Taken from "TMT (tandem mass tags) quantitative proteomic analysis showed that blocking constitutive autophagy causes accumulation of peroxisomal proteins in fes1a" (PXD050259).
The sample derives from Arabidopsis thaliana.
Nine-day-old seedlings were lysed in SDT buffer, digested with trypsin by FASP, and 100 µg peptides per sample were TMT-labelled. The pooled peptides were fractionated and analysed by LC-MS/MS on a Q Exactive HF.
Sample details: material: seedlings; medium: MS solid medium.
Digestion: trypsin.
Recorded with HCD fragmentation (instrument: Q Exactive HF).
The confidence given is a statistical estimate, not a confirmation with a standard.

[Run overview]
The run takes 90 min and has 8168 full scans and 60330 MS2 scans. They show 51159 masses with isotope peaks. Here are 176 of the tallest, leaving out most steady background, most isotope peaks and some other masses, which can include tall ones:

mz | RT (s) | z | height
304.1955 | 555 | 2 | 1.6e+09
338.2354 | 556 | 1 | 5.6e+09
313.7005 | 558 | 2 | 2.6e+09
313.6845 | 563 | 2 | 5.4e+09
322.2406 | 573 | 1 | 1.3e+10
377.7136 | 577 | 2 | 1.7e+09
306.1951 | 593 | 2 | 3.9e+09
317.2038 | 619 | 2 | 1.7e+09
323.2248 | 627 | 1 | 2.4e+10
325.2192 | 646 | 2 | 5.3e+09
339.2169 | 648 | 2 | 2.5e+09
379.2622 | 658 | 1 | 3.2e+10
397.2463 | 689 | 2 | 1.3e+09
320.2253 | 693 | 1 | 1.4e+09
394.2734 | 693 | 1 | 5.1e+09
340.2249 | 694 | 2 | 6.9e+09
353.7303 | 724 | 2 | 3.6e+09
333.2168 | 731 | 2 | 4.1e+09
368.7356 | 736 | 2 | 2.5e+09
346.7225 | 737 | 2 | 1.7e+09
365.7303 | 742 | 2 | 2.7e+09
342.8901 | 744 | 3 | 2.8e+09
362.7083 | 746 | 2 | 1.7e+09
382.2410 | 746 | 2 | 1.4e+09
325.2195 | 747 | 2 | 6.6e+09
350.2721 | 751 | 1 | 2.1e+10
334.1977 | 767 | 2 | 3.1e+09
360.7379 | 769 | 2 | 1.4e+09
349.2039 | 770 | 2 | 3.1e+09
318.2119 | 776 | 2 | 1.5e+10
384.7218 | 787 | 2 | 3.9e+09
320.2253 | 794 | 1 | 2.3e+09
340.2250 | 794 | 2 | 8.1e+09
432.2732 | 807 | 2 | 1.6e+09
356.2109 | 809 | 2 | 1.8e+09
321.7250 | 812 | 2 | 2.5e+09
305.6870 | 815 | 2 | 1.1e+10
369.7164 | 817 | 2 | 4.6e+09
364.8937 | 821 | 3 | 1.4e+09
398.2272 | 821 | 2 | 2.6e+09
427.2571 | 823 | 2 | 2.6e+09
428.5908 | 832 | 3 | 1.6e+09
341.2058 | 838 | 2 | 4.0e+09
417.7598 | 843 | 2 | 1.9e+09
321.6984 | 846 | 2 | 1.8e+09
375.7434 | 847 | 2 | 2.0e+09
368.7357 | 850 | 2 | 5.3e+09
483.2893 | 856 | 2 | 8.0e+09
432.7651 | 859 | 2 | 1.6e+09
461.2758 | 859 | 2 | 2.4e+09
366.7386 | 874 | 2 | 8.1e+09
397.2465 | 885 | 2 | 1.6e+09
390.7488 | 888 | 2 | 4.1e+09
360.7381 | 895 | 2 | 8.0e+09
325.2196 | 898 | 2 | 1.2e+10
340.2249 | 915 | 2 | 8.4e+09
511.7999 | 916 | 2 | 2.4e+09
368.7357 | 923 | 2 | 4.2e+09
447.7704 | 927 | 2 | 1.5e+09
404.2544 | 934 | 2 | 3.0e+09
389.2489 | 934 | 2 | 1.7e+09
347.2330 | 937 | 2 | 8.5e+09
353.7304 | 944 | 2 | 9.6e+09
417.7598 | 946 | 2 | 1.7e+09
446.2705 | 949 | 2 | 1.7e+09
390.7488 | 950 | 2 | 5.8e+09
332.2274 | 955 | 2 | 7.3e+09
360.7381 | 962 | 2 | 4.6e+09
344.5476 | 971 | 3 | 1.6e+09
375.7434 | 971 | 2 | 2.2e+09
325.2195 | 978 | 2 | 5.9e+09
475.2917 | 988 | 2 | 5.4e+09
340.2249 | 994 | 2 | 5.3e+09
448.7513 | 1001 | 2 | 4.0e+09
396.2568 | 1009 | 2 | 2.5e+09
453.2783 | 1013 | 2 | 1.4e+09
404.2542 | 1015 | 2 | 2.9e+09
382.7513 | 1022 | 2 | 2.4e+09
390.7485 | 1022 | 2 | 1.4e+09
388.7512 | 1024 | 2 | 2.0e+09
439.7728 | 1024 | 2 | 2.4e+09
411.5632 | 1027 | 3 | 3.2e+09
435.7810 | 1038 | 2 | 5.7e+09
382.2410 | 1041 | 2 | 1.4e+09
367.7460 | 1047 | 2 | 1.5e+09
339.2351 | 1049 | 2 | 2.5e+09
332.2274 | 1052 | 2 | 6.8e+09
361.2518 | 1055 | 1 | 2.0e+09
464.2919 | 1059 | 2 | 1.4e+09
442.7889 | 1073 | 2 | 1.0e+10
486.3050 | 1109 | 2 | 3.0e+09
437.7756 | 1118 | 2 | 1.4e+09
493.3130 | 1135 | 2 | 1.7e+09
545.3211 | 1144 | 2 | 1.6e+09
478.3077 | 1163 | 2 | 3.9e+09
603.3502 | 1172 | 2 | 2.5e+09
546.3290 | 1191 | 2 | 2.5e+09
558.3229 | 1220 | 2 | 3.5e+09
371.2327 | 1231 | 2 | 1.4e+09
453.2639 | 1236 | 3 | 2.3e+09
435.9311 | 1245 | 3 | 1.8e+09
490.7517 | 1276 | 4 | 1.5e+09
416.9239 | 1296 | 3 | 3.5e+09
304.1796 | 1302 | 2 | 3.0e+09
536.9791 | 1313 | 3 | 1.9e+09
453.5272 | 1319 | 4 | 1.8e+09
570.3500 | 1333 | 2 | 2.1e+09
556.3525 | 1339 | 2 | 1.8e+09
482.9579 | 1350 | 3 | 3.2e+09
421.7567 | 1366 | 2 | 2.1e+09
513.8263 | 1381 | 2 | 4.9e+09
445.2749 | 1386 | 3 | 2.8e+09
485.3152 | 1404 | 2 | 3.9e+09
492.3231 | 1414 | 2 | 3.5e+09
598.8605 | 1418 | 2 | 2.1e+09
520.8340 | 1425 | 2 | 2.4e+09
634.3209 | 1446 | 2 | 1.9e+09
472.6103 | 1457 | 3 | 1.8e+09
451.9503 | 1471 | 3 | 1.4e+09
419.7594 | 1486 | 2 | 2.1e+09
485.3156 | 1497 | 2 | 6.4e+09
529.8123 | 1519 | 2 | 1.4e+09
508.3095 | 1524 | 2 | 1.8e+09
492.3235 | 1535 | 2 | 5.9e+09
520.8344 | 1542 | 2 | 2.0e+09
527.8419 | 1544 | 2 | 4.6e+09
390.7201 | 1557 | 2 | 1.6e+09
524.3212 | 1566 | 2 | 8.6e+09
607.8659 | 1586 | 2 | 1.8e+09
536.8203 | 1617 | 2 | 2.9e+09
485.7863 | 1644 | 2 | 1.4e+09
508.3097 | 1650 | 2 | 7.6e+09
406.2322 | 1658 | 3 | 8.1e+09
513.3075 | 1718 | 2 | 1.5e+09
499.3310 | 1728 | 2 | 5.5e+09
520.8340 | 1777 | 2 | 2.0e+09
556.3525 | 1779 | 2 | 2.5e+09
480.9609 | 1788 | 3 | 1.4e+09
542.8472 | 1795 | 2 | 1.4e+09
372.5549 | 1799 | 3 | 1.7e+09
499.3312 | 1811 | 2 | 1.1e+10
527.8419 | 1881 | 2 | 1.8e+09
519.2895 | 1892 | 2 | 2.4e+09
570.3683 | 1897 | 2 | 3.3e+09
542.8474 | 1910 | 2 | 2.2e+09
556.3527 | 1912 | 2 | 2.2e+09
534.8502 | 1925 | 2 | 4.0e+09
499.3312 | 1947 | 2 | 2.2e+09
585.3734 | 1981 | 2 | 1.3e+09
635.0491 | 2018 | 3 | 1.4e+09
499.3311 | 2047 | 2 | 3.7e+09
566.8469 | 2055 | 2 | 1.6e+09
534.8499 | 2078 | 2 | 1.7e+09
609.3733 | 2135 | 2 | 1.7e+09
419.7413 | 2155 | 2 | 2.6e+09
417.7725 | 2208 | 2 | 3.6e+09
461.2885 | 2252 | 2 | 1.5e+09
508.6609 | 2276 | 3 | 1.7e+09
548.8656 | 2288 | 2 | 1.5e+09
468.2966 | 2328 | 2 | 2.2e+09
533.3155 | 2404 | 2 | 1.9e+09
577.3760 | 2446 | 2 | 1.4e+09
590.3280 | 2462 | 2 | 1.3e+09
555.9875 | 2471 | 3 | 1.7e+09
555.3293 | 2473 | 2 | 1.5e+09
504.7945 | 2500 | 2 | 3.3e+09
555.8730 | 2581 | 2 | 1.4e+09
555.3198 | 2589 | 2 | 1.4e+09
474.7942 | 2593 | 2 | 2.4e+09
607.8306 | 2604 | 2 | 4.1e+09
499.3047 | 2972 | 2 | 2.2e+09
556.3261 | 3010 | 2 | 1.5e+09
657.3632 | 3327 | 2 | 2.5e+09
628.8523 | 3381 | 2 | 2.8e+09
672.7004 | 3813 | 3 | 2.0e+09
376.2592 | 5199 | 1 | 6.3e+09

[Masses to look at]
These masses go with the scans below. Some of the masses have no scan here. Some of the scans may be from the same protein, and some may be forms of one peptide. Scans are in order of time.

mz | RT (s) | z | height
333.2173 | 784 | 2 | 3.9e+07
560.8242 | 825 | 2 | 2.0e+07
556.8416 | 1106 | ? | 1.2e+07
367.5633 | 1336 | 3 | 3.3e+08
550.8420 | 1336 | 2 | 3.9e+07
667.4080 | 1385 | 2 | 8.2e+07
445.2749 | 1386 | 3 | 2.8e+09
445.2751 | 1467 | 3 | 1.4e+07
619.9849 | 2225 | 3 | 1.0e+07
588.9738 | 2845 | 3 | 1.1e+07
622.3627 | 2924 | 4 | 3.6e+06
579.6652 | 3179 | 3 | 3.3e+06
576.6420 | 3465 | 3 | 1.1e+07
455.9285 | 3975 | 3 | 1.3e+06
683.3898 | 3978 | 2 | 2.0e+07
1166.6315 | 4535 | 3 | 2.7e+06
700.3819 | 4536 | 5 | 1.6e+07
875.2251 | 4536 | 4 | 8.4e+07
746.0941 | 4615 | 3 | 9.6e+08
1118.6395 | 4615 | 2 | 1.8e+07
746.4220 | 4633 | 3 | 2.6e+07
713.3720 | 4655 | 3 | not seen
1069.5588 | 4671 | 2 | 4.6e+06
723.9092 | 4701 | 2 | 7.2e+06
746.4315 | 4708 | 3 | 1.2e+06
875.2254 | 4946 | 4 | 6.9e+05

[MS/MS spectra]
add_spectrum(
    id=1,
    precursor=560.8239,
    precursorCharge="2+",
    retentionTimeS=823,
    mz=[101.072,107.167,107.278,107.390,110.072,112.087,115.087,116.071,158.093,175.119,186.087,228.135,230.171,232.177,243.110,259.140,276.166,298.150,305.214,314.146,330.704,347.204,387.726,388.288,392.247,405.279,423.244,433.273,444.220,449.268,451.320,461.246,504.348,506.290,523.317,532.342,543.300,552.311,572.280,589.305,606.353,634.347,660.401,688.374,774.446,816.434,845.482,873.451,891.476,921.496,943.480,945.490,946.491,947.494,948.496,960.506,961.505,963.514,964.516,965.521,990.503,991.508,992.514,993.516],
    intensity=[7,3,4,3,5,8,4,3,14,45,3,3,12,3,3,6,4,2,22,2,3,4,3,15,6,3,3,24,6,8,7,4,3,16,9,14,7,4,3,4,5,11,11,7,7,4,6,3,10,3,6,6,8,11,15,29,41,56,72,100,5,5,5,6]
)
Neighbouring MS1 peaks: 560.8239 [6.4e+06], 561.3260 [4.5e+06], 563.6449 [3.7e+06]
Hits:
1. [TMTpro]-QVQNATR | 0.99
Peaks accounted for:
mz,ion
101.07,imm. Q
112.09,imm. R-NH3
158.09,y1-NH3
175.12,y1
259.14,y2-NH3
276.17,y2
305.21,cleaved tag
314.15,QNA internal
347.20,y3
405.28,a1
433.27,b1
444.22,y4-NH3
461.25,y4
504.35,a2
532.34,b2
552.31,prec-NH3^2
572.28,y5-NH3
589.31,y5
660.40,b3
688.37,y6
774.45,b4
845.48,b5

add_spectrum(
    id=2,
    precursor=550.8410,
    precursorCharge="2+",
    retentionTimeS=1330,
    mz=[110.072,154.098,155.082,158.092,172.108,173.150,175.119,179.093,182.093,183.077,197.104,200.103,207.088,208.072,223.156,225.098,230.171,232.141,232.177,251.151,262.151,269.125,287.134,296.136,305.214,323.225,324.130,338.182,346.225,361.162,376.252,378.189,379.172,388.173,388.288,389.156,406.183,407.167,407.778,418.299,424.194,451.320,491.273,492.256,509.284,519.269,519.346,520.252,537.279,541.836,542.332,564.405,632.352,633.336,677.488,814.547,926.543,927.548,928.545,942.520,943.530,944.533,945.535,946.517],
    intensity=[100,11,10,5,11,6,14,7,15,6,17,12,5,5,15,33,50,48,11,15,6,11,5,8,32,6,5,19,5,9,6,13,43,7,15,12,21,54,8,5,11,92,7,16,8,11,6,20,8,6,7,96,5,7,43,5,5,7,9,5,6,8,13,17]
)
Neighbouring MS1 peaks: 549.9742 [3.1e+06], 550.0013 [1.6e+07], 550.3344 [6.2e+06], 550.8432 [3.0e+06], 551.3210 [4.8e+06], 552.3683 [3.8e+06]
Hits:
1. QASHLLK[TMTpro] | 0.98
Peaks accounted for:
mz,ion
110.07,imm. H
172.11,a2
182.09,b2-H2O
183.08,b2-NH3
197.10,SH-CO internal
200.10,b2
207.09,SH-H2O internal
223.16,HL-CO internal
225.10,SH internal
251.15,HL internal
269.13,b3-H2O
287.13,b3
296.14,ASH internal
305.21,cleaved tag
338.18,SHL internal
406.18,b4-H2O
407.17,b4-NH3
407.78,y4^2
424.19,b4
451.32,y1
509.28,a5
519.27,b5-H2O
520.25,b5-NH3
537.28,b5
541.84,prec-H2O^2
542.33,prec-NH3^2
564.41,y2
632.35,b6-H2O
633.34,b6-NH3
677.49,y3
814.55,y4

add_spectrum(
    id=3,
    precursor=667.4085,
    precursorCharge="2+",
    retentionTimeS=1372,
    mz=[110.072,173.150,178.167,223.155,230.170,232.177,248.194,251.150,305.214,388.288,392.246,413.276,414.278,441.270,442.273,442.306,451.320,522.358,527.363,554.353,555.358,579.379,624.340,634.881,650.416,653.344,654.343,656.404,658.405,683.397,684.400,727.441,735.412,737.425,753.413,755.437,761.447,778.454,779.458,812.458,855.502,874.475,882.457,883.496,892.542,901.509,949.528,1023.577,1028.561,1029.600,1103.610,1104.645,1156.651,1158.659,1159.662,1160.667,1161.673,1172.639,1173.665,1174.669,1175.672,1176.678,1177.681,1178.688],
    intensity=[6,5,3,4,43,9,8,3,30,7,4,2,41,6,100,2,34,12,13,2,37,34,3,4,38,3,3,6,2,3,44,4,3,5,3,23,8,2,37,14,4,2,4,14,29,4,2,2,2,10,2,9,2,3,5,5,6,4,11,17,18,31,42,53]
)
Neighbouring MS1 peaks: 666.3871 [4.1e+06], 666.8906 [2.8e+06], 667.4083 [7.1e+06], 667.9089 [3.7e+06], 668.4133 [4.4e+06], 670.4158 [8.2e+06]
Hits:
1. [TMTpro]-HIEAGAK[TMTpro] | 0.99
Peaks accounted for:
mz,ion
110.07,imm. H
305.21,cleaved tag
414.28,a1
442.27,b1
451.32,y1
522.36,y2
527.36,a2
555.36,b2
579.38,y3
650.42,y4
656.40,a3
658.41,prec-H2O^2
684.40,b3
727.44,a4
737.43,b4-H2O
755.44,b4
761.45,y5-H2O
779.46,y5
812.46,b5
855.50,a6
883.50,b6
892.54,y6

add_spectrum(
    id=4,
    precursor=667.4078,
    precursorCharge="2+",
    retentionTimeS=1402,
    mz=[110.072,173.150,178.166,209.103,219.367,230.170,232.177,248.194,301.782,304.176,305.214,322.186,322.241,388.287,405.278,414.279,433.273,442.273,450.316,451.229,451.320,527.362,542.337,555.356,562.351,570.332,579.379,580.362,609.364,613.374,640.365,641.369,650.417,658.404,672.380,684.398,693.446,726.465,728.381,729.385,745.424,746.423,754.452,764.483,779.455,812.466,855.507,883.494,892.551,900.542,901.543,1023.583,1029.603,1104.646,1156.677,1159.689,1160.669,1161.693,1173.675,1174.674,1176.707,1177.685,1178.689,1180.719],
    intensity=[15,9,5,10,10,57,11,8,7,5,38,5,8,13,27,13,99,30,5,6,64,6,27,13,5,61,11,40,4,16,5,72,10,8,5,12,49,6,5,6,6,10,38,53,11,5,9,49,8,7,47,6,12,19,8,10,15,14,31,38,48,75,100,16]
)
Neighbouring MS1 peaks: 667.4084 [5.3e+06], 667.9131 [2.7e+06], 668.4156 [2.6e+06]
Same precursor as scan 3. Recurring here: scan 3's b3, b5, b6, y1, y3, y4, y5 and y6.
Hits:
1. [TMTpro]-HIEAGAK[TMTpro] | 0.99
Peaks accounted for:
mz,ion
110.07,imm. H
305.21,cleaved tag
414.28,a1
442.27,b1
451.32,y1
527.36,a2
555.36,b2
562.35,y3-NH3
579.38,y3
650.42,y4
658.40,prec-H2O^2
684.40,b3
779.46,y5
812.47,b5
883.49,b6
892.55,y6

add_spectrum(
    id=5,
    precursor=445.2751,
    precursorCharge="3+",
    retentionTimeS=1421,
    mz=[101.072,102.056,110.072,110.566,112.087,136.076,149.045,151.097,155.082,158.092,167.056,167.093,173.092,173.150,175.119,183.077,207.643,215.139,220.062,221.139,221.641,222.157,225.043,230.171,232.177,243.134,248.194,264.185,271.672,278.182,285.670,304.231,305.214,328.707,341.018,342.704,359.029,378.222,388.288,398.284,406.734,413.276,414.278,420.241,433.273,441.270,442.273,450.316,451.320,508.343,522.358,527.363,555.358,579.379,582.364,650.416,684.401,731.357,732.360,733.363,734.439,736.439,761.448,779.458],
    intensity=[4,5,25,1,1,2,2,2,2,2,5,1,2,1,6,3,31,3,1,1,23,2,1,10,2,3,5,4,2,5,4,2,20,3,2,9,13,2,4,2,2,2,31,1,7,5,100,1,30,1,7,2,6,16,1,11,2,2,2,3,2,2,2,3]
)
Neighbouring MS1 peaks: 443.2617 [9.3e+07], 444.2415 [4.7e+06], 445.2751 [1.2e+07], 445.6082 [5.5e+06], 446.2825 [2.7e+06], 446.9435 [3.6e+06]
Same neutral mass as scan 3, in a different charge state. Shared peaks include scan 3's b1, b2, b3, y1, y2, y3, y4 and y5.
Hits:
1. [TMTpro]-HIEAGAK[TMTpro] | 0.99
Peaks accounted for:
mz,ion
102.06,imm. E
110.07,imm. H
215.14,IE-CO internal
221.64,b1^2
243.13,IE internal
278.18,b2^2
305.21,cleaved tag
342.70,b3^2
378.22,b4^2
406.73,b5^2
414.28,a1
442.27,b1
451.32,y1
522.36,y2
527.36,a2
555.36,b2
579.38,y3
650.42,y4
684.40,b3
761.45,y5-H2O
779.46,y5

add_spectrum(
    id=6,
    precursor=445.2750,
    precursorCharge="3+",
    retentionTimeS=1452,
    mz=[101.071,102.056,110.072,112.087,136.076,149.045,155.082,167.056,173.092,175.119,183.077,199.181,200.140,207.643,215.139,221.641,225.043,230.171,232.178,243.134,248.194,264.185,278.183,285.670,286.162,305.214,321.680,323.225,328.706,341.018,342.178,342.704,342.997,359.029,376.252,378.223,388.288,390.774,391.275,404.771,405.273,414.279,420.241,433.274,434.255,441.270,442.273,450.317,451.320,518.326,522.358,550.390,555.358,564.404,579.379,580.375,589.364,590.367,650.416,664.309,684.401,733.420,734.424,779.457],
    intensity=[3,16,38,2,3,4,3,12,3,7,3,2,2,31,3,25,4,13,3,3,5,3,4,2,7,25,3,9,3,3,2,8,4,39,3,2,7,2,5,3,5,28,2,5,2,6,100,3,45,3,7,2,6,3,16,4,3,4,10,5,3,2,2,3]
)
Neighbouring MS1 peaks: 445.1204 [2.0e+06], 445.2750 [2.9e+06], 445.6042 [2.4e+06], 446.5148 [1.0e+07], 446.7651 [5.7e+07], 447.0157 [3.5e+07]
Same precursor as scan 5. Recurring here: that scan's b3, b3^2, b4^2, y1, y2, y3, y4 and y5.
Hits:
1. [TMTpro]-HIEAGAK[TMTpro] | 0.99
Peaks accounted for:
mz,ion
102.06,imm. E
110.07,imm. H
215.14,IE-CO internal
221.64,b1^2
243.13,IE internal
278.18,b2^2
305.21,cleaved tag
342.70,b3^2
378.22,b4^2
414.28,a1
442.27,b1
451.32,y1
522.36,y2
555.36,b2
579.38,y3
650.42,y4
684.40,b3
779.46,y5

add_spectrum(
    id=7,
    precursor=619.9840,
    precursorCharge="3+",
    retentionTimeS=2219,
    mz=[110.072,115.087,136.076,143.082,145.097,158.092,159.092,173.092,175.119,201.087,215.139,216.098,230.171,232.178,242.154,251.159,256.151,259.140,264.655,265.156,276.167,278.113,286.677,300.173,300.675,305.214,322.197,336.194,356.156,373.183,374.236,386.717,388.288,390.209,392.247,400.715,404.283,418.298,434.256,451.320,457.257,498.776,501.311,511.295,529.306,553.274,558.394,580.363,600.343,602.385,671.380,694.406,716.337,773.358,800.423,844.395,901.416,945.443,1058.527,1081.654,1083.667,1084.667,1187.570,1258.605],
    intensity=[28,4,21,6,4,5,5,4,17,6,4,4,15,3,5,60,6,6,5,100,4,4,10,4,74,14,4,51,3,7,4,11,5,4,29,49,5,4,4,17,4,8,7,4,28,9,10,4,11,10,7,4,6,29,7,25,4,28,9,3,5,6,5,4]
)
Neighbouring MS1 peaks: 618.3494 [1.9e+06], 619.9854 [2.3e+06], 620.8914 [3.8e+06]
Hits:
1. [TMTpro]-SHAAELTAGYYNTR | 0.99
Peaks accounted for:
mz,ion
110.07,imm. H
115.09,AA-CO internal
136.08,imm. Y
143.08,AA internal
145.10,TA-CO internal
158.09,y1-NH3
173.09,TA internal
175.12,y1
201.09,AE internal
215.14,LT internal
216.10,NT internal
256.15,b2-H2O^2
259.14,y2-NH3
265.16,b2^2
276.17,y2
278.11,YN internal
300.68,b3^2
305.21,cleaved tag
336.19,b4^2
373.18,y3-NH3
390.21,y3
392.25,b1
400.72,b5^2
457.26,b6^2
498.78,b7-H2O^2
501.31,a2
511.30,b2-H2O
529.31,b2
553.27,y4
600.34,b3
671.38,b4
716.34,y5
773.36,y6
800.42,b5
844.40,y7
945.44,y8
1058.53,y9
1187.57,y10
1258.61,y11

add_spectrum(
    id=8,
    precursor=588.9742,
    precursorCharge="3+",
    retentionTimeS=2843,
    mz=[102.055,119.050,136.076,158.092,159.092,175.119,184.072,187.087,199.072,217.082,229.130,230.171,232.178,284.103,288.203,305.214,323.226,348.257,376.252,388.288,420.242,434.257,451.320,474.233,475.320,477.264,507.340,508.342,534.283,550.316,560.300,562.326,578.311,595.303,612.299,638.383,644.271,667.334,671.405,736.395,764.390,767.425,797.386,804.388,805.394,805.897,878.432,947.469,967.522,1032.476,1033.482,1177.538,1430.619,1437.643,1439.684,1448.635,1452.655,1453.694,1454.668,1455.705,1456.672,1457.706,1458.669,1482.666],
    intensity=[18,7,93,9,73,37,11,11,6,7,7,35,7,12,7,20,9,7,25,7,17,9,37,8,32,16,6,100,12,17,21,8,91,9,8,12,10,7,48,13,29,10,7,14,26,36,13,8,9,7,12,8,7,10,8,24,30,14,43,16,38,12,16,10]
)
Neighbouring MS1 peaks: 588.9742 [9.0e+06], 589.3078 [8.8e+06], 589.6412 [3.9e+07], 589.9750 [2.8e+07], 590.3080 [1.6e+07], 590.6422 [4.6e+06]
Hits:
1. [TMTpro]-DGTWNSEYGK[TMTpro] | 0.99
Peaks accounted for:
mz,ion
102.06,imm. E
136.08,imm. Y
159.09,imm. W
199.07,SE-H2O internal
217.08,SE internal
305.21,cleaved tag
420.24,b1
451.32,y1
477.26,b2
508.34,y2
550.32,a3
560.30,b3-H2O
578.31,b3
671.41,y3
736.40,a4
764.39,b4
878.43,b5

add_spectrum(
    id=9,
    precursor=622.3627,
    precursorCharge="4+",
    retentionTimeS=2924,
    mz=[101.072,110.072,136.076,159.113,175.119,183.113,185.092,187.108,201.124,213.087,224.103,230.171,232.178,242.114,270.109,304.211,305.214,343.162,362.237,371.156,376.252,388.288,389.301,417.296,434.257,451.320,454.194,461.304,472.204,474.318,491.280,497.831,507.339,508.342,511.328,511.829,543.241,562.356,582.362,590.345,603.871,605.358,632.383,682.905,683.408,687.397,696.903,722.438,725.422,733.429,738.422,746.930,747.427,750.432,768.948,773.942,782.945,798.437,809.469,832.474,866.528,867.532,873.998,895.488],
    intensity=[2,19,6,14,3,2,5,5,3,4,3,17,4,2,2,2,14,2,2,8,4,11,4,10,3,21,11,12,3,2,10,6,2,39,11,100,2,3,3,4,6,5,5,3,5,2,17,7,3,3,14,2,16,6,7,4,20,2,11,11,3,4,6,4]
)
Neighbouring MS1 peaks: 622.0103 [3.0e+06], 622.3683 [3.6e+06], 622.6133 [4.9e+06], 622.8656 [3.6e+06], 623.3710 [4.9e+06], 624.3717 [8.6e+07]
Hits:
1. [TMTpro]-ADVK[TMTpro]PSGETAISVDGK[TMTpro] | 0.99
Peaks accounted for:
mz,ion
159.11,SV-CO internal
183.11,IS-H2O internal
185.09,PS internal
187.11,SV internal
201.12,IS internal
224.10,PSG-H2O internal
242.11,PSG internal
305.21,cleaved tag
371.16,PSGE internal
376.25,b1
451.32,y1
472.20,PSGET internal
491.28,b2
508.34,y2
511.83,b4^2
543.24,PSGETA internal
562.36,a3
590.35,b3
603.87,b6^2
605.36,y3-H2O
632.38,b7^2
696.90,b8^2
722.44,y4
738.42,b9-H2O^2
747.43,b9^2
773.94,b10-H2O^2
782.95,b10^2
809.47,y5
874.00,b12-H2O^2

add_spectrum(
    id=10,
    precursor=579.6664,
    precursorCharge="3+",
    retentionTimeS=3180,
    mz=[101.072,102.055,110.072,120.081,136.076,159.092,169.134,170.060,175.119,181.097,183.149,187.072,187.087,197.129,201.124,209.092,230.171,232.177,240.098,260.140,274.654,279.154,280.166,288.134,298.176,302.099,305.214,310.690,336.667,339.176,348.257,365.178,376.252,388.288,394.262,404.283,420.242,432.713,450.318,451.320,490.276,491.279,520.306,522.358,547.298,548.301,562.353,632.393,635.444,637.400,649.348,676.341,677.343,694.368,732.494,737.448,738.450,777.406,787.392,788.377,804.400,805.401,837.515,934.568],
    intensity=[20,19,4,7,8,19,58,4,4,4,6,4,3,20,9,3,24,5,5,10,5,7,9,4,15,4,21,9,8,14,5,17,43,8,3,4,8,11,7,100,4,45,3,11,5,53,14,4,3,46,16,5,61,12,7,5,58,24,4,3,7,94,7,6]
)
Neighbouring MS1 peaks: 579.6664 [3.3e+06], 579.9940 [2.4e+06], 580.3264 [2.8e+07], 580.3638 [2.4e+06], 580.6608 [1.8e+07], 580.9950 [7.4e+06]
Hits:
1. [TMTpro]-N[Deamidated]HDGYLPIAK[TMTpro] | 0.99
Peaks accounted for:
mz,ion
110.07,imm. H
136.08,imm. Y
279.15,b2^2
305.21,cleaved tag
336.67,b3^2
365.18,b4^2
420.24,b1
451.32,y1
522.36,y2
635.44,y3
732.49,y4

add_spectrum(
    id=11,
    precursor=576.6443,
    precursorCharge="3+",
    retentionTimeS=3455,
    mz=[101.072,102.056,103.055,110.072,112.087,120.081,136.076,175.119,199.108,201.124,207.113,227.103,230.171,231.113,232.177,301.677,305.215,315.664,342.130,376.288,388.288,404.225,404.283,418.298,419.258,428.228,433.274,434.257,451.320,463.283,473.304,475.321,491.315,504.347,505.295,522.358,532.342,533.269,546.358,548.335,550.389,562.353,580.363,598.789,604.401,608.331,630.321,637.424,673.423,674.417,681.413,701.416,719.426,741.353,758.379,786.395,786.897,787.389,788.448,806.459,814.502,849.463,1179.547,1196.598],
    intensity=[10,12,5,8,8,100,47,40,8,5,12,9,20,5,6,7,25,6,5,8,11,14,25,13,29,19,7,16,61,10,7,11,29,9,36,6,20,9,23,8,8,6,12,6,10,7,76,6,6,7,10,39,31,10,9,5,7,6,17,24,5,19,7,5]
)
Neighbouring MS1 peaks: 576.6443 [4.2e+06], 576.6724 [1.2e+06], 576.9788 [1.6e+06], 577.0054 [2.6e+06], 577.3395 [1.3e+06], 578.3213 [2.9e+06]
Hits:
1. [TMTpro]-NLPEDTEFFRR | 0.90
Peaks accounted for:
mz,ion
102.06,imm. E
112.09,imm. R-NH3
120.08,imm. F
175.12,y1
305.22,cleaved tag
342.13,PED internal
419.26,b1
428.23,y6^2
504.35,a2
532.34,b2
598.79,y9^2
608.33,y4-NH3
1179.55,y9-NH3

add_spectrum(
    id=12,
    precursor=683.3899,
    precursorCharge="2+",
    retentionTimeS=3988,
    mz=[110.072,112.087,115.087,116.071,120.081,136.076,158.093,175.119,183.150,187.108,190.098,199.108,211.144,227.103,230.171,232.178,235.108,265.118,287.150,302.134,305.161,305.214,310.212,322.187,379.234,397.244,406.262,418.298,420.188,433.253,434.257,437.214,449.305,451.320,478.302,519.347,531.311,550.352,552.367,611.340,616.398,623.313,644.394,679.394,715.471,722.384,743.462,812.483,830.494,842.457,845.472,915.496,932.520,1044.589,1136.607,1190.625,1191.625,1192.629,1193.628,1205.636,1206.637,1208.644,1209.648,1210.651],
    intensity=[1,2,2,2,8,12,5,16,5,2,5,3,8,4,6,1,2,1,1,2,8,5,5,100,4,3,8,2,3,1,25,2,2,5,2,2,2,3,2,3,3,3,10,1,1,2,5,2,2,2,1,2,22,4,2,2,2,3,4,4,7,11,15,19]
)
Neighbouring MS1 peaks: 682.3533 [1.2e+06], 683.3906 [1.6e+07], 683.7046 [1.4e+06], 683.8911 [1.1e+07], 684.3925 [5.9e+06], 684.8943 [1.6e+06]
Hits:
1. [TMTpro]-EPLVSVDFR | 0.99
Peaks accounted for:
mz,ion
112.09,imm. R-NH3
120.08,imm. F
158.09,y1-NH3
175.12,y1
183.15,PL-CO internal
187.11,VS internal
211.14,PL internal
302.13,SVD internal
305.16,y2-NH3
305.21,cleaved tag
310.21,PLV internal
322.19,y2
397.24,PLVS internal
406.26,a1
420.19,y3-NH3
434.26,b1
437.21,y3
531.31,b2
611.34,PLVSVD internal
616.40,a3
623.31,y5
644.39,b3
715.47,a4
722.38,y6
743.46,b4
812.48,b5-H2O
830.49,b5
915.50,y8-NH3
932.52,y8
1044.59,b7

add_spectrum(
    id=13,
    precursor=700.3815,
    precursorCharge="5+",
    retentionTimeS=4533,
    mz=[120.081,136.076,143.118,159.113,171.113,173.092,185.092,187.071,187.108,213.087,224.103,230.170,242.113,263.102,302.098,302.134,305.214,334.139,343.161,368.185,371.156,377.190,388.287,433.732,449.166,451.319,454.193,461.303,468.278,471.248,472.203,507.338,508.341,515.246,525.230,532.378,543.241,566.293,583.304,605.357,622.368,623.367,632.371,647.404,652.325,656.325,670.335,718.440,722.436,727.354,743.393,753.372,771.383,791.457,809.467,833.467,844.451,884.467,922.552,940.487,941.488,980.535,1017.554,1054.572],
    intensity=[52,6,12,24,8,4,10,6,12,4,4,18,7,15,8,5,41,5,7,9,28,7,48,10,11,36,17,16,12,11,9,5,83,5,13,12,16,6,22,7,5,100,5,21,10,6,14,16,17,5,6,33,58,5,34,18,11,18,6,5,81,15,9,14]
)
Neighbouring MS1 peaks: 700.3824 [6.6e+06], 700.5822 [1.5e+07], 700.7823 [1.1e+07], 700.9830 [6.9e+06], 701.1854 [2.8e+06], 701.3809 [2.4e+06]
Against scan 9, the neutral mass is about 1011.45 Da heavier. Recurring here: that scan's y1, y2, y4 and y5. Moved by the same mass, divided by the ion's charge: scan 9's b4^2 to 1017.55 (b13^2 here).
Hits:
1. [TMTpro]-YDSTLGIFDADVK[TMTpro]PSGETAISVDGK[TMTpro] | 0.99
Peaks accounted for:
mz,ion
120.08,imm. F
136.08,imm. Y
143.12,LG-CO internal
159.11,SV-CO internal
171.11,LG internal
173.09,TA internal
185.09,PS internal
187.07,DA internal
187.11,SV internal
224.10,PSG-H2O internal
242.11,PSG internal
263.10,FD internal
302.10,DAD internal
302.13,ETA internal
305.21,cleaved tag
334.14,FDA internal
371.16,PSGE internal
449.17,FDAD internal
451.32,y1
468.28,b1
472.20,PSGET internal
508.34,y2
532.38,VK[TMTpro] internal
543.24,PSGETA internal
583.30,b2
605.36,y3-H2O
623.37,y3
647.40,DVK[TMTpro] internal
652.33,b3-H2O
670.34,b3
718.44,ADVK[TMTpro] internal
722.44,y4
743.39,a4
753.37,b4-H2O
771.38,b4
791.46,y5-H2O
809.47,y5
884.47,b5
922.55,y6
941.49,b6
1017.55,b13^2
1054.57,b7

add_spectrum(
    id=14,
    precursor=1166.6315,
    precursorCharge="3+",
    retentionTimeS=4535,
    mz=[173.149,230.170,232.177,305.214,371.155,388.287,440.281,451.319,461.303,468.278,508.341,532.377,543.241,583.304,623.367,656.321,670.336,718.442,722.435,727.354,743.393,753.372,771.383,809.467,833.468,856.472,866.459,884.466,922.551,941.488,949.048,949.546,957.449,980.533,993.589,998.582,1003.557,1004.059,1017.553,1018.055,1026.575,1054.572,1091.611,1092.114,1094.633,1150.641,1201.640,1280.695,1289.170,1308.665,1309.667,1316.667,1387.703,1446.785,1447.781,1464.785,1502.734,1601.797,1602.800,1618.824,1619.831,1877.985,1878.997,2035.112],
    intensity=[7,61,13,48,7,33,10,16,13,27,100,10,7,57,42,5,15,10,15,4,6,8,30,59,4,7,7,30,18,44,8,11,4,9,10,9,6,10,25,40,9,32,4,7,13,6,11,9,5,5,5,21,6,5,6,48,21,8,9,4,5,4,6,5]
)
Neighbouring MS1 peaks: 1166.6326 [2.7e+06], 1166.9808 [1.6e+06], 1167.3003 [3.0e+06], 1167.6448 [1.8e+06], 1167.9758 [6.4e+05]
The same neutral mass as scan 13, at another charge and at about the same time. The peaks in common include that scan's b7, b13^2, y1, y2, y3, y4, y5 and y6.
Hits:
1. [TMTpro]-YDSTLGIFDADVK[TMTpro]PSGETAISVDGK[TMTpro] | 0.99
Peaks accounted for:
mz,ion
305.21,cleaved tag
371.16,PSGE internal
440.28,a1
451.32,y1
468.28,b1
508.34,y2
532.38,VK[TMTpro] internal
543.24,PSGETA internal
583.30,b2
623.37,y3
670.34,b3
718.44,ADVK[TMTpro] internal
722.44,y4
743.39,a4
753.37,b4-H2O
771.38,b4
809.47,y5
856.47,a5
866.46,b5-H2O
884.47,b5
922.55,y6
941.49,b6
949.05,y13^2
949.55,y13^2 13C
993.59,y7
998.58,y14^2
1017.55,b13^2
1018.06,b13^2 13C
1026.58,a7
1054.57,b7
1091.61,y16^2
1092.11,y16^2 13C
1094.63,y8
1201.64,b8
1280.70,y10
1316.67,b9
1387.70,b10
1446.79,y12-H2O
1447.78,y12-H2O 13C
1464.79,y12
1502.73,b11
1601.80,b12
1602.80,b12 13C

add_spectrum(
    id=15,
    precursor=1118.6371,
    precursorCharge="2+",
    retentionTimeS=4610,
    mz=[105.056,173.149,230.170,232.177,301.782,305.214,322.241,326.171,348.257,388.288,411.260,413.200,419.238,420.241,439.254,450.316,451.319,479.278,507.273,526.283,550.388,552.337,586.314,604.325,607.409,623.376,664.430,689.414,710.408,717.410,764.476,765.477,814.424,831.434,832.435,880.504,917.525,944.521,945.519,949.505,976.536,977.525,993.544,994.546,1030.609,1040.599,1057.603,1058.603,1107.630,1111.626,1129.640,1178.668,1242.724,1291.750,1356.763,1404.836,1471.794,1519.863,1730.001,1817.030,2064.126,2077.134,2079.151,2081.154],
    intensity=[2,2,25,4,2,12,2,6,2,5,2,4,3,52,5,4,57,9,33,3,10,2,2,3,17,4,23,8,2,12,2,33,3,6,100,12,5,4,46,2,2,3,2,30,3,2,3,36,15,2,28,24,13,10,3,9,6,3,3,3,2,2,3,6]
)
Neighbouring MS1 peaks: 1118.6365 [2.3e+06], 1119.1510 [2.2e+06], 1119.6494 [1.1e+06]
Hits:
1. [TMTpro]-DSPLDIIAINDTGGVK[TMTpro] | 0.99
Peaks accounted for:
mz,ion
305.21,cleaved tag
326.17,PLD internal
413.20,SPLD internal
420.24,b1
439.25,PLDI internal
451.32,y1
479.28,a2
507.27,b2
550.39,y2
552.34,PLDII internal
586.31,b3-H2O
604.33,b3
607.41,y3
623.38,PLDIIA internal
664.43,y4
689.41,a4
717.41,b4
765.48,y5
814.42,b5-H2O
832.44,b5
880.50,y6
917.53,a6
945.52,b6
976.54,y7-H2O
977.53,y7-NH3
994.55,y7
1030.61,a7
1040.60,b7-H2O
1058.60,b7
1107.63,y8
1111.63,b8-H2O
1129.64,b8
1178.67,y9
1242.72,b9
1291.75,y10
1356.76,b10
1404.84,y11
1471.79,b11
1519.86,y12
1730.00,y14
1817.03,y15

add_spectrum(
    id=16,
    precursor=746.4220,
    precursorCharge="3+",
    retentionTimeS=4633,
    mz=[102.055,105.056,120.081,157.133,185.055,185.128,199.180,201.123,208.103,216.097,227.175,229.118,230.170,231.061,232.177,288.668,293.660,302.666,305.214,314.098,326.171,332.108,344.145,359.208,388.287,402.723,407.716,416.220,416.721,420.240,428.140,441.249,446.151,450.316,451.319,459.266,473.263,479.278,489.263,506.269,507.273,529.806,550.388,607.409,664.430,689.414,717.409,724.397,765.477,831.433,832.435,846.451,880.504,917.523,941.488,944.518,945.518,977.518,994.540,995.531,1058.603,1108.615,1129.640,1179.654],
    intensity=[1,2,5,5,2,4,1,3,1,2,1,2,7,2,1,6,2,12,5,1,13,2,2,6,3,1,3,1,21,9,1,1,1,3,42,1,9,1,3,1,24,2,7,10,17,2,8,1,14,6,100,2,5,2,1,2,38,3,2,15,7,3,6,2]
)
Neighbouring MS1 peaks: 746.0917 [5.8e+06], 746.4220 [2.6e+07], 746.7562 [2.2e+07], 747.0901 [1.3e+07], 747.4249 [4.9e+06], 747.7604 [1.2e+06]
Against scan 15, the neutral mass is about 0.98 Da heavier. Recurring here: that scan's b7, b8, y1, y2, y3, y4, y5 and y6. Shifted by that mass: scan 15's y7 to 995.53, y8 to 1108.62, y9 to 1179.65.
Hits:
1. [TMTpro]-DSPLDIIAIN[Deamidated]DTGGVK[TMTpro] | 0.99
Peaks accounted for:
mz,ion
157.13,IA-CO internal
185.13,IA internal
199.18,II-CO internal
201.12,LD-CO internal
216.10,TGG internal
227.18,II internal
229.12,LD internal
231.06,N[Deamidated]D internal
305.21,cleaved tag
314.10,N[Deamidated]DT-H2O internal
326.17,PLD internal
332.11,N[Deamidated]DT internal
344.15,IN[Deamidated]D internal
420.24,b1
451.32,y1
479.28,a2
489.26,b2-H2O
507.27,b2
550.39,y2
607.41,y3
664.43,y4
689.41,a4
717.41,b4
765.48,y5
832.44,b5
880.50,y6
917.52,a6
945.52,b6
977.52,y7-H2O
995.53,y7
1058.60,b7
1108.62,y8
1129.64,b8
1179.65,y9

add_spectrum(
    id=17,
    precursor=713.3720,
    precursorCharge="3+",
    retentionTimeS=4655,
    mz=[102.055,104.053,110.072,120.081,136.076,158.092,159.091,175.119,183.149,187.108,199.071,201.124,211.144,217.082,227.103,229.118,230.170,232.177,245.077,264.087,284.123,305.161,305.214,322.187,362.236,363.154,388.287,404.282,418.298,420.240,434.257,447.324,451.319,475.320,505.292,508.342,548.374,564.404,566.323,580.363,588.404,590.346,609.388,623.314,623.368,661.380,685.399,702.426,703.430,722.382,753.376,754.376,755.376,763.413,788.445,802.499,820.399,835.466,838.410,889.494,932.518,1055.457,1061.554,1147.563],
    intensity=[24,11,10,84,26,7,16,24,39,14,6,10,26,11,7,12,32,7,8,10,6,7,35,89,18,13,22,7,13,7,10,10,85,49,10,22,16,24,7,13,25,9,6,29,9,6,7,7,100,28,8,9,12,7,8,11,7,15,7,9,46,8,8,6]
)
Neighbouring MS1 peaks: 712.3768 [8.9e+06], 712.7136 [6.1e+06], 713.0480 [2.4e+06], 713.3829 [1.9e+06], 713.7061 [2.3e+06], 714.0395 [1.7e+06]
Relative to scan 12, the neutral mass is about 772.33 Da heavier. Shared peaks include scan 12's y1, y2, y5, y6 and y8.
Hits:
1. [TMTpro]-GILDVC[Carbamidomethyl]DEPLVSVDFR | 0.90
Peaks accounted for:
mz,ion
102.06,imm. E
120.08,imm. F
158.09,y1-NH3
175.12,y1
183.15,PL-CO internal
187.11,VS internal
201.12,LD-CO internal
211.14,PL internal
217.08,DE-CO internal
227.10,EP internal
229.12,LD internal
245.08,DE internal
305.16,y2-NH3
305.21,cleaved tag
322.19,y2
362.24,b1
447.32,a2
475.32,b2
588.40,b3
623.31,y5
703.43,b4
722.38,y6
802.50,b5
835.47,y7
932.52,y8
1061.55,y9

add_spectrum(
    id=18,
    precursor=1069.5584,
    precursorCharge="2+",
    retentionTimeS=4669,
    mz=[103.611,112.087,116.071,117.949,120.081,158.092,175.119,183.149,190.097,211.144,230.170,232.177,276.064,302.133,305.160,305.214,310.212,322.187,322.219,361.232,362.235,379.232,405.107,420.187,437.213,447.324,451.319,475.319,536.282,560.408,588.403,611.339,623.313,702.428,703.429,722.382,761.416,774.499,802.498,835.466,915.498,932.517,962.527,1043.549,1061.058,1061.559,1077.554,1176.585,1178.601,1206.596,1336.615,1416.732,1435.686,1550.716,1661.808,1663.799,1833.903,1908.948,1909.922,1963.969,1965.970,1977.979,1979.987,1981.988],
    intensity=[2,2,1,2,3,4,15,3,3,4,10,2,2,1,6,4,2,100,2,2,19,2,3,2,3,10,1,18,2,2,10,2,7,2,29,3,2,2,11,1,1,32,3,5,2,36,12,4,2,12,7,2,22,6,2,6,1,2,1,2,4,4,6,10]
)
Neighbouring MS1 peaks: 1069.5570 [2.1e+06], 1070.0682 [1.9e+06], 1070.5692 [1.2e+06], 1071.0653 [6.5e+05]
The same neutral mass as scan 17, at another charge and at about the same time. The peaks in common include scan 17's b5, y1, y2, y5, y6, y7, y8 and y9.
Hits:
1. [TMTpro]-GILDVC[Carbamidomethyl]DEPLVSVDFR | 0.99
Peaks accounted for:
mz,ion
112.09,imm. R-NH3
120.08,imm. F
158.09,y1-NH3
175.12,y1
183.15,PL-CO internal
211.14,PL internal
276.06,C[Carbamidomethyl]D internal
302.13,SVD internal
305.16,y2-NH3
305.21,cleaved tag
310.21,PLV internal
322.19,y2
362.24,b1
405.11,C[Carbamidomethyl]DE internal
420.19,y3-NH3
437.21,y3
447.32,a2
475.32,b2
536.28,y4
560.41,a3
588.40,b3
611.34,PLVSVD internal
623.31,y5
703.43,b4
722.38,y6
774.50,a5
802.50,b5
835.47,y7
915.50,y8-NH3
932.52,y8
962.53,b6
1043.55,y9-H2O
1061.56,y9
1077.55,b7
1176.59,y10
1178.60,a8
1206.60,b8
1336.62,y11
1416.73,b10
1435.69,y12
1550.72,y13
1663.80,y14

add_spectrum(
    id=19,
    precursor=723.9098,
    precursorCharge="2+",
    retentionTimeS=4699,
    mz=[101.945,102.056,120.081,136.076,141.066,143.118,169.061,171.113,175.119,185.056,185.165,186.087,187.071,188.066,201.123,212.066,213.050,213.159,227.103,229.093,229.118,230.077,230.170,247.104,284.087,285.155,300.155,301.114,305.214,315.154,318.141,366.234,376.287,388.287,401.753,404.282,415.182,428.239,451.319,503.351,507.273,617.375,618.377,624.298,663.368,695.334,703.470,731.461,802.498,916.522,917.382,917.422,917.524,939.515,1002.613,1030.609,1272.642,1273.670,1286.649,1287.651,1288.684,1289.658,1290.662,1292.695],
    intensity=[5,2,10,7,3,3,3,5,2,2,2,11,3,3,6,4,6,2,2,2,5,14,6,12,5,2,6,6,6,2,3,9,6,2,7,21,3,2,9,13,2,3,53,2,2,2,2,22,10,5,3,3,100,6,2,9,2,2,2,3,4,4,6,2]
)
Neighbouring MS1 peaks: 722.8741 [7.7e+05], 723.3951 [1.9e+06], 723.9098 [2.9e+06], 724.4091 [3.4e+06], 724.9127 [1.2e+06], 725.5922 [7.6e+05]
Hits:
1. [TMTpro]-VVDLADIVANN | 0.99
Peaks accounted for:
mz,ion
143.12,VA-CO internal
171.11,VA internal
185.17,IV-CO internal
186.09,AN internal
187.07,AD internal
201.12,DL-CO internal
213.16,IV internal
229.09,y2-H2O
229.12,DL internal
230.08,y2-NH3
247.10,y2
285.16,VAN internal
300.16,DLA internal
301.11,y3-NH3
305.21,cleaved tag
318.14,y3
376.29,a1
404.28,b1
415.18,DLAD internal
503.35,b2
618.38,b3
703.47,a4
731.46,b4
802.50,b5
917.52,b6
1002.61,a7
1030.61,b7

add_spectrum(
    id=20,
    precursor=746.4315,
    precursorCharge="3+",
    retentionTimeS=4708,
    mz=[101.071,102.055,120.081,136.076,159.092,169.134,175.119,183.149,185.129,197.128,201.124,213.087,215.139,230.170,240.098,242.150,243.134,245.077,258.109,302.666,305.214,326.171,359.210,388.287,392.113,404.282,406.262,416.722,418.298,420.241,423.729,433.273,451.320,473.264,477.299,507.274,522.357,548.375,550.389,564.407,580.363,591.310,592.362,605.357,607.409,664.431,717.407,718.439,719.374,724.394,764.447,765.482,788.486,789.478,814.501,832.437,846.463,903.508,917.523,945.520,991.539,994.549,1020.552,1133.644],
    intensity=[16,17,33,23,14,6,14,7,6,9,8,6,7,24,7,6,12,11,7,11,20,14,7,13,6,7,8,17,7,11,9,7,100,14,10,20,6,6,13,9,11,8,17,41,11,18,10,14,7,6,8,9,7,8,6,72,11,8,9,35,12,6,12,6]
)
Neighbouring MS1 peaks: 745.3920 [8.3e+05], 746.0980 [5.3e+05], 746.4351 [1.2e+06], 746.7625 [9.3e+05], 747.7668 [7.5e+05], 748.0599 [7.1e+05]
Hits:
1. [TMTpro]-DSPLDIIAINDTGGVK[TMTpro] via the M+1 peak | 0.99
Peaks accounted for:
mz,ion
305.21,cleaved tag
326.17,PLD internal
420.24,b1
451.32,y1
507.27,b2
550.39,y2
607.41,y3
664.43,y4
717.41,b4
765.48,y5
832.44,b5
917.52,a6
945.52,b6
994.55,y7

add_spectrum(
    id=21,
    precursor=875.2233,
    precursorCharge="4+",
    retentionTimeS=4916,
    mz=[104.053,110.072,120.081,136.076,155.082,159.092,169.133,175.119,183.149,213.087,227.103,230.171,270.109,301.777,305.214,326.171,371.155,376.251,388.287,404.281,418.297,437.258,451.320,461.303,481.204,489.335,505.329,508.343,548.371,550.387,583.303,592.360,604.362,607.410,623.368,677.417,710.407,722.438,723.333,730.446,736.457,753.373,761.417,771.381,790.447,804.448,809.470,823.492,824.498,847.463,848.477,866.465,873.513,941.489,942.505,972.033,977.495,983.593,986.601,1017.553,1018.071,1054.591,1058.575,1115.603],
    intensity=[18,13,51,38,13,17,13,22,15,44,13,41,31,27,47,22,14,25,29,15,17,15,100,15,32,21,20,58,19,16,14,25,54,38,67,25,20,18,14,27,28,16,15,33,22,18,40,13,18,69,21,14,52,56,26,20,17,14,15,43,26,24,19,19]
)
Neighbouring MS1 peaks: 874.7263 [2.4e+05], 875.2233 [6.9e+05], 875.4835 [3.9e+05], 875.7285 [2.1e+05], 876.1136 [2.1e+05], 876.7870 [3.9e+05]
The same neutral mass as scan 13, in a different charge state, but 6 min later. Recurring here: scan 13's b4, b6, b13^2, y1, y2, y3, y4 and y5.
Hits:
1. [TMTpro]-YDSTLGIFDADVK[TMTpro]PSGETAISVDGK[TMTpro] | 0.90
Peaks accounted for:
mz,ion
120.08,imm. F
136.08,imm. Y
305.21,cleaved tag
371.16,PSGE internal
451.32,y1
508.34,y2
583.30,b2
623.37,y3
722.44,y4
753.37,b4-H2O
771.38,b4
809.47,y5
866.47,b5-H2O
941.49,b6
1017.55,b13^2

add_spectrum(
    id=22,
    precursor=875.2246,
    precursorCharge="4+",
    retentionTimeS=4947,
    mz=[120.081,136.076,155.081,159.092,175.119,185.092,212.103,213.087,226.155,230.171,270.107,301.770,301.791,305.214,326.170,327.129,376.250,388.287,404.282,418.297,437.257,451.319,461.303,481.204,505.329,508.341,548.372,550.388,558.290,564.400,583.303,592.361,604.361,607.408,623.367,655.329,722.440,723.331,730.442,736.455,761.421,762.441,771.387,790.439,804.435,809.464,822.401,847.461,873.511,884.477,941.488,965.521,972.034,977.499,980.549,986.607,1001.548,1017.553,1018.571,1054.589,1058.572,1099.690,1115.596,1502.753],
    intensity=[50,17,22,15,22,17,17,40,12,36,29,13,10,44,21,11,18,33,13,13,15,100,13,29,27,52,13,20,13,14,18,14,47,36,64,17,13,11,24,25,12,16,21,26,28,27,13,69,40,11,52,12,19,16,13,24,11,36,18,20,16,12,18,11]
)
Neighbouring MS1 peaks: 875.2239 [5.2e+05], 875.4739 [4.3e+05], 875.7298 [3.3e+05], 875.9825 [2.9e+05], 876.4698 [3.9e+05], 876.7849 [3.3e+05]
The same neutral mass as scan 13, in a different charge state, but 7 min later. Shared peaks include that scan's b6, b7, b13^2, y1, y2, y3, y4 and y5.
Hits:
1. [TMTpro]-YDSTLGIFDADVK[TMTpro]PSGETAISVDGK[TMTpro] | 0.99
Peaks accounted for:
mz,ion
120.08,imm. F
136.08,imm. Y
305.21,cleaved tag
451.32,y1
508.34,y2
583.30,b2
623.37,y3
722.44,y4
771.39,b4
809.46,y5
884.48,b5
941.49,b6
1017.55,b13^2
1054.59,b7
1502.75,b11

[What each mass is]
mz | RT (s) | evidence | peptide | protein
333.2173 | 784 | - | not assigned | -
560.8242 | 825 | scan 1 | [TMTpro]-QVQNATR | BAM3
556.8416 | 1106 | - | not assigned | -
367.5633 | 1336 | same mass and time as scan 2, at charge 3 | QASHLLK[TMTpro] | GAPA1 (or a close relative)
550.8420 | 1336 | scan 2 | QASHLLK[TMTpro] | GAPA1 (or a close relative)
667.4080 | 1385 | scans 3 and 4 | [TMTpro]-HIEAGAK[TMTpro] | GAPA1
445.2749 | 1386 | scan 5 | [TMTpro]-HIEAGAK[TMTpro] | GAPA1
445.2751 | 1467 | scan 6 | [TMTpro]-HIEAGAK[TMTpro] | GAPA1
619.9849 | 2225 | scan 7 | [TMTpro]-SHAAELTAGYYNTR | BAM3
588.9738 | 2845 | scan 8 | [TMTpro]-DGTWNSEYGK[TMTpro] | BAM3
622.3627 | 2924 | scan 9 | [TMTpro]-ADVK[TMTpro]PSGETAISVDGK[TMTpro] | GAPA1
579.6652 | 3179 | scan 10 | [TMTpro]-N[Deamidated]HDGYLPIAK[TMTpro] | BAM3
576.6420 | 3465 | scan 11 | [TMTpro]-NLPEDTEFFRR | BAM3
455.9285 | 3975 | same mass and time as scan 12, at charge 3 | [TMTpro]-EPLVSVDFR | GAPA1 (or a close relative)
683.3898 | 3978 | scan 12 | [TMTpro]-EPLVSVDFR | GAPA1 (or a close relative)
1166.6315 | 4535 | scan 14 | [TMTpro]-YDSTLGIFDADVK[TMTpro]PSGETAISVDGK[TMTpro] | GAPA1
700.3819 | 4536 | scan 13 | [TMTpro]-YDSTLGIFDADVK[TMTpro]PSGETAISVDGK[TMTpro] | GAPA1
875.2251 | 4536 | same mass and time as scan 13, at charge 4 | [TMTpro]-YDSTLGIFDADVK[TMTpro]PSGETAISVDGK[TMTpro] | GAPA1
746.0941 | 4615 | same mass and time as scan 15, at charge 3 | [TMTpro]-DSPLDIIAINDTGGVK[TMTpro] | GAPA1
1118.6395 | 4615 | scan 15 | [TMTpro]-DSPLDIIAINDTGGVK[TMTpro] | GAPA1
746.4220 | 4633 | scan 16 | [TMTpro]-DSPLDIIAIN[Deamidated]DTGGVK[TMTpro] | GAPA1
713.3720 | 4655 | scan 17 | [TMTpro]-GILDVC[Carbamidomethyl]DEPLVSVDFR | GAPA1 (or a close relative)
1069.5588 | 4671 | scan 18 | [TMTpro]-GILDVC[Carbamidomethyl]DEPLVSVDFR | GAPA1 (or a close relative)
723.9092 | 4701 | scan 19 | [TMTpro]-VVDLADIVANN | GAPA1 (or a close relative)
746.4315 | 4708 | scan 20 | [TMTpro]-DSPLDIIAINDTGGVK[TMTpro] via the M+1 peak | GAPA1
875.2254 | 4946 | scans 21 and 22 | [TMTpro]-YDSTLGIFDADVK[TMTpro]PSGETAISVDGK[TMTpro] | GAPA1

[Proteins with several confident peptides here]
- Scans 1, 7, 8, 10 and 11: 5 peptides of Beta-amylase 3, chloroplastic (BAM3, O23553). These scans cover residues 316-336, 383-406 and 441-447 of its 548 residues.
- Scans 2, 3, 4, 5, 6, 9, 12, 13, 14, 15, 16, 17, 18, 19, 20, 21 and 22: 8 peptides of Glyceraldehyde-3-phosphate dehydrogenase GAPA1, chloroplastic (GAPA1, P25856). These scans cover residues 85-132, 171-177, 332-347 and 384-394 of its 396 residues. 4 of the peptides could also come from a close relative.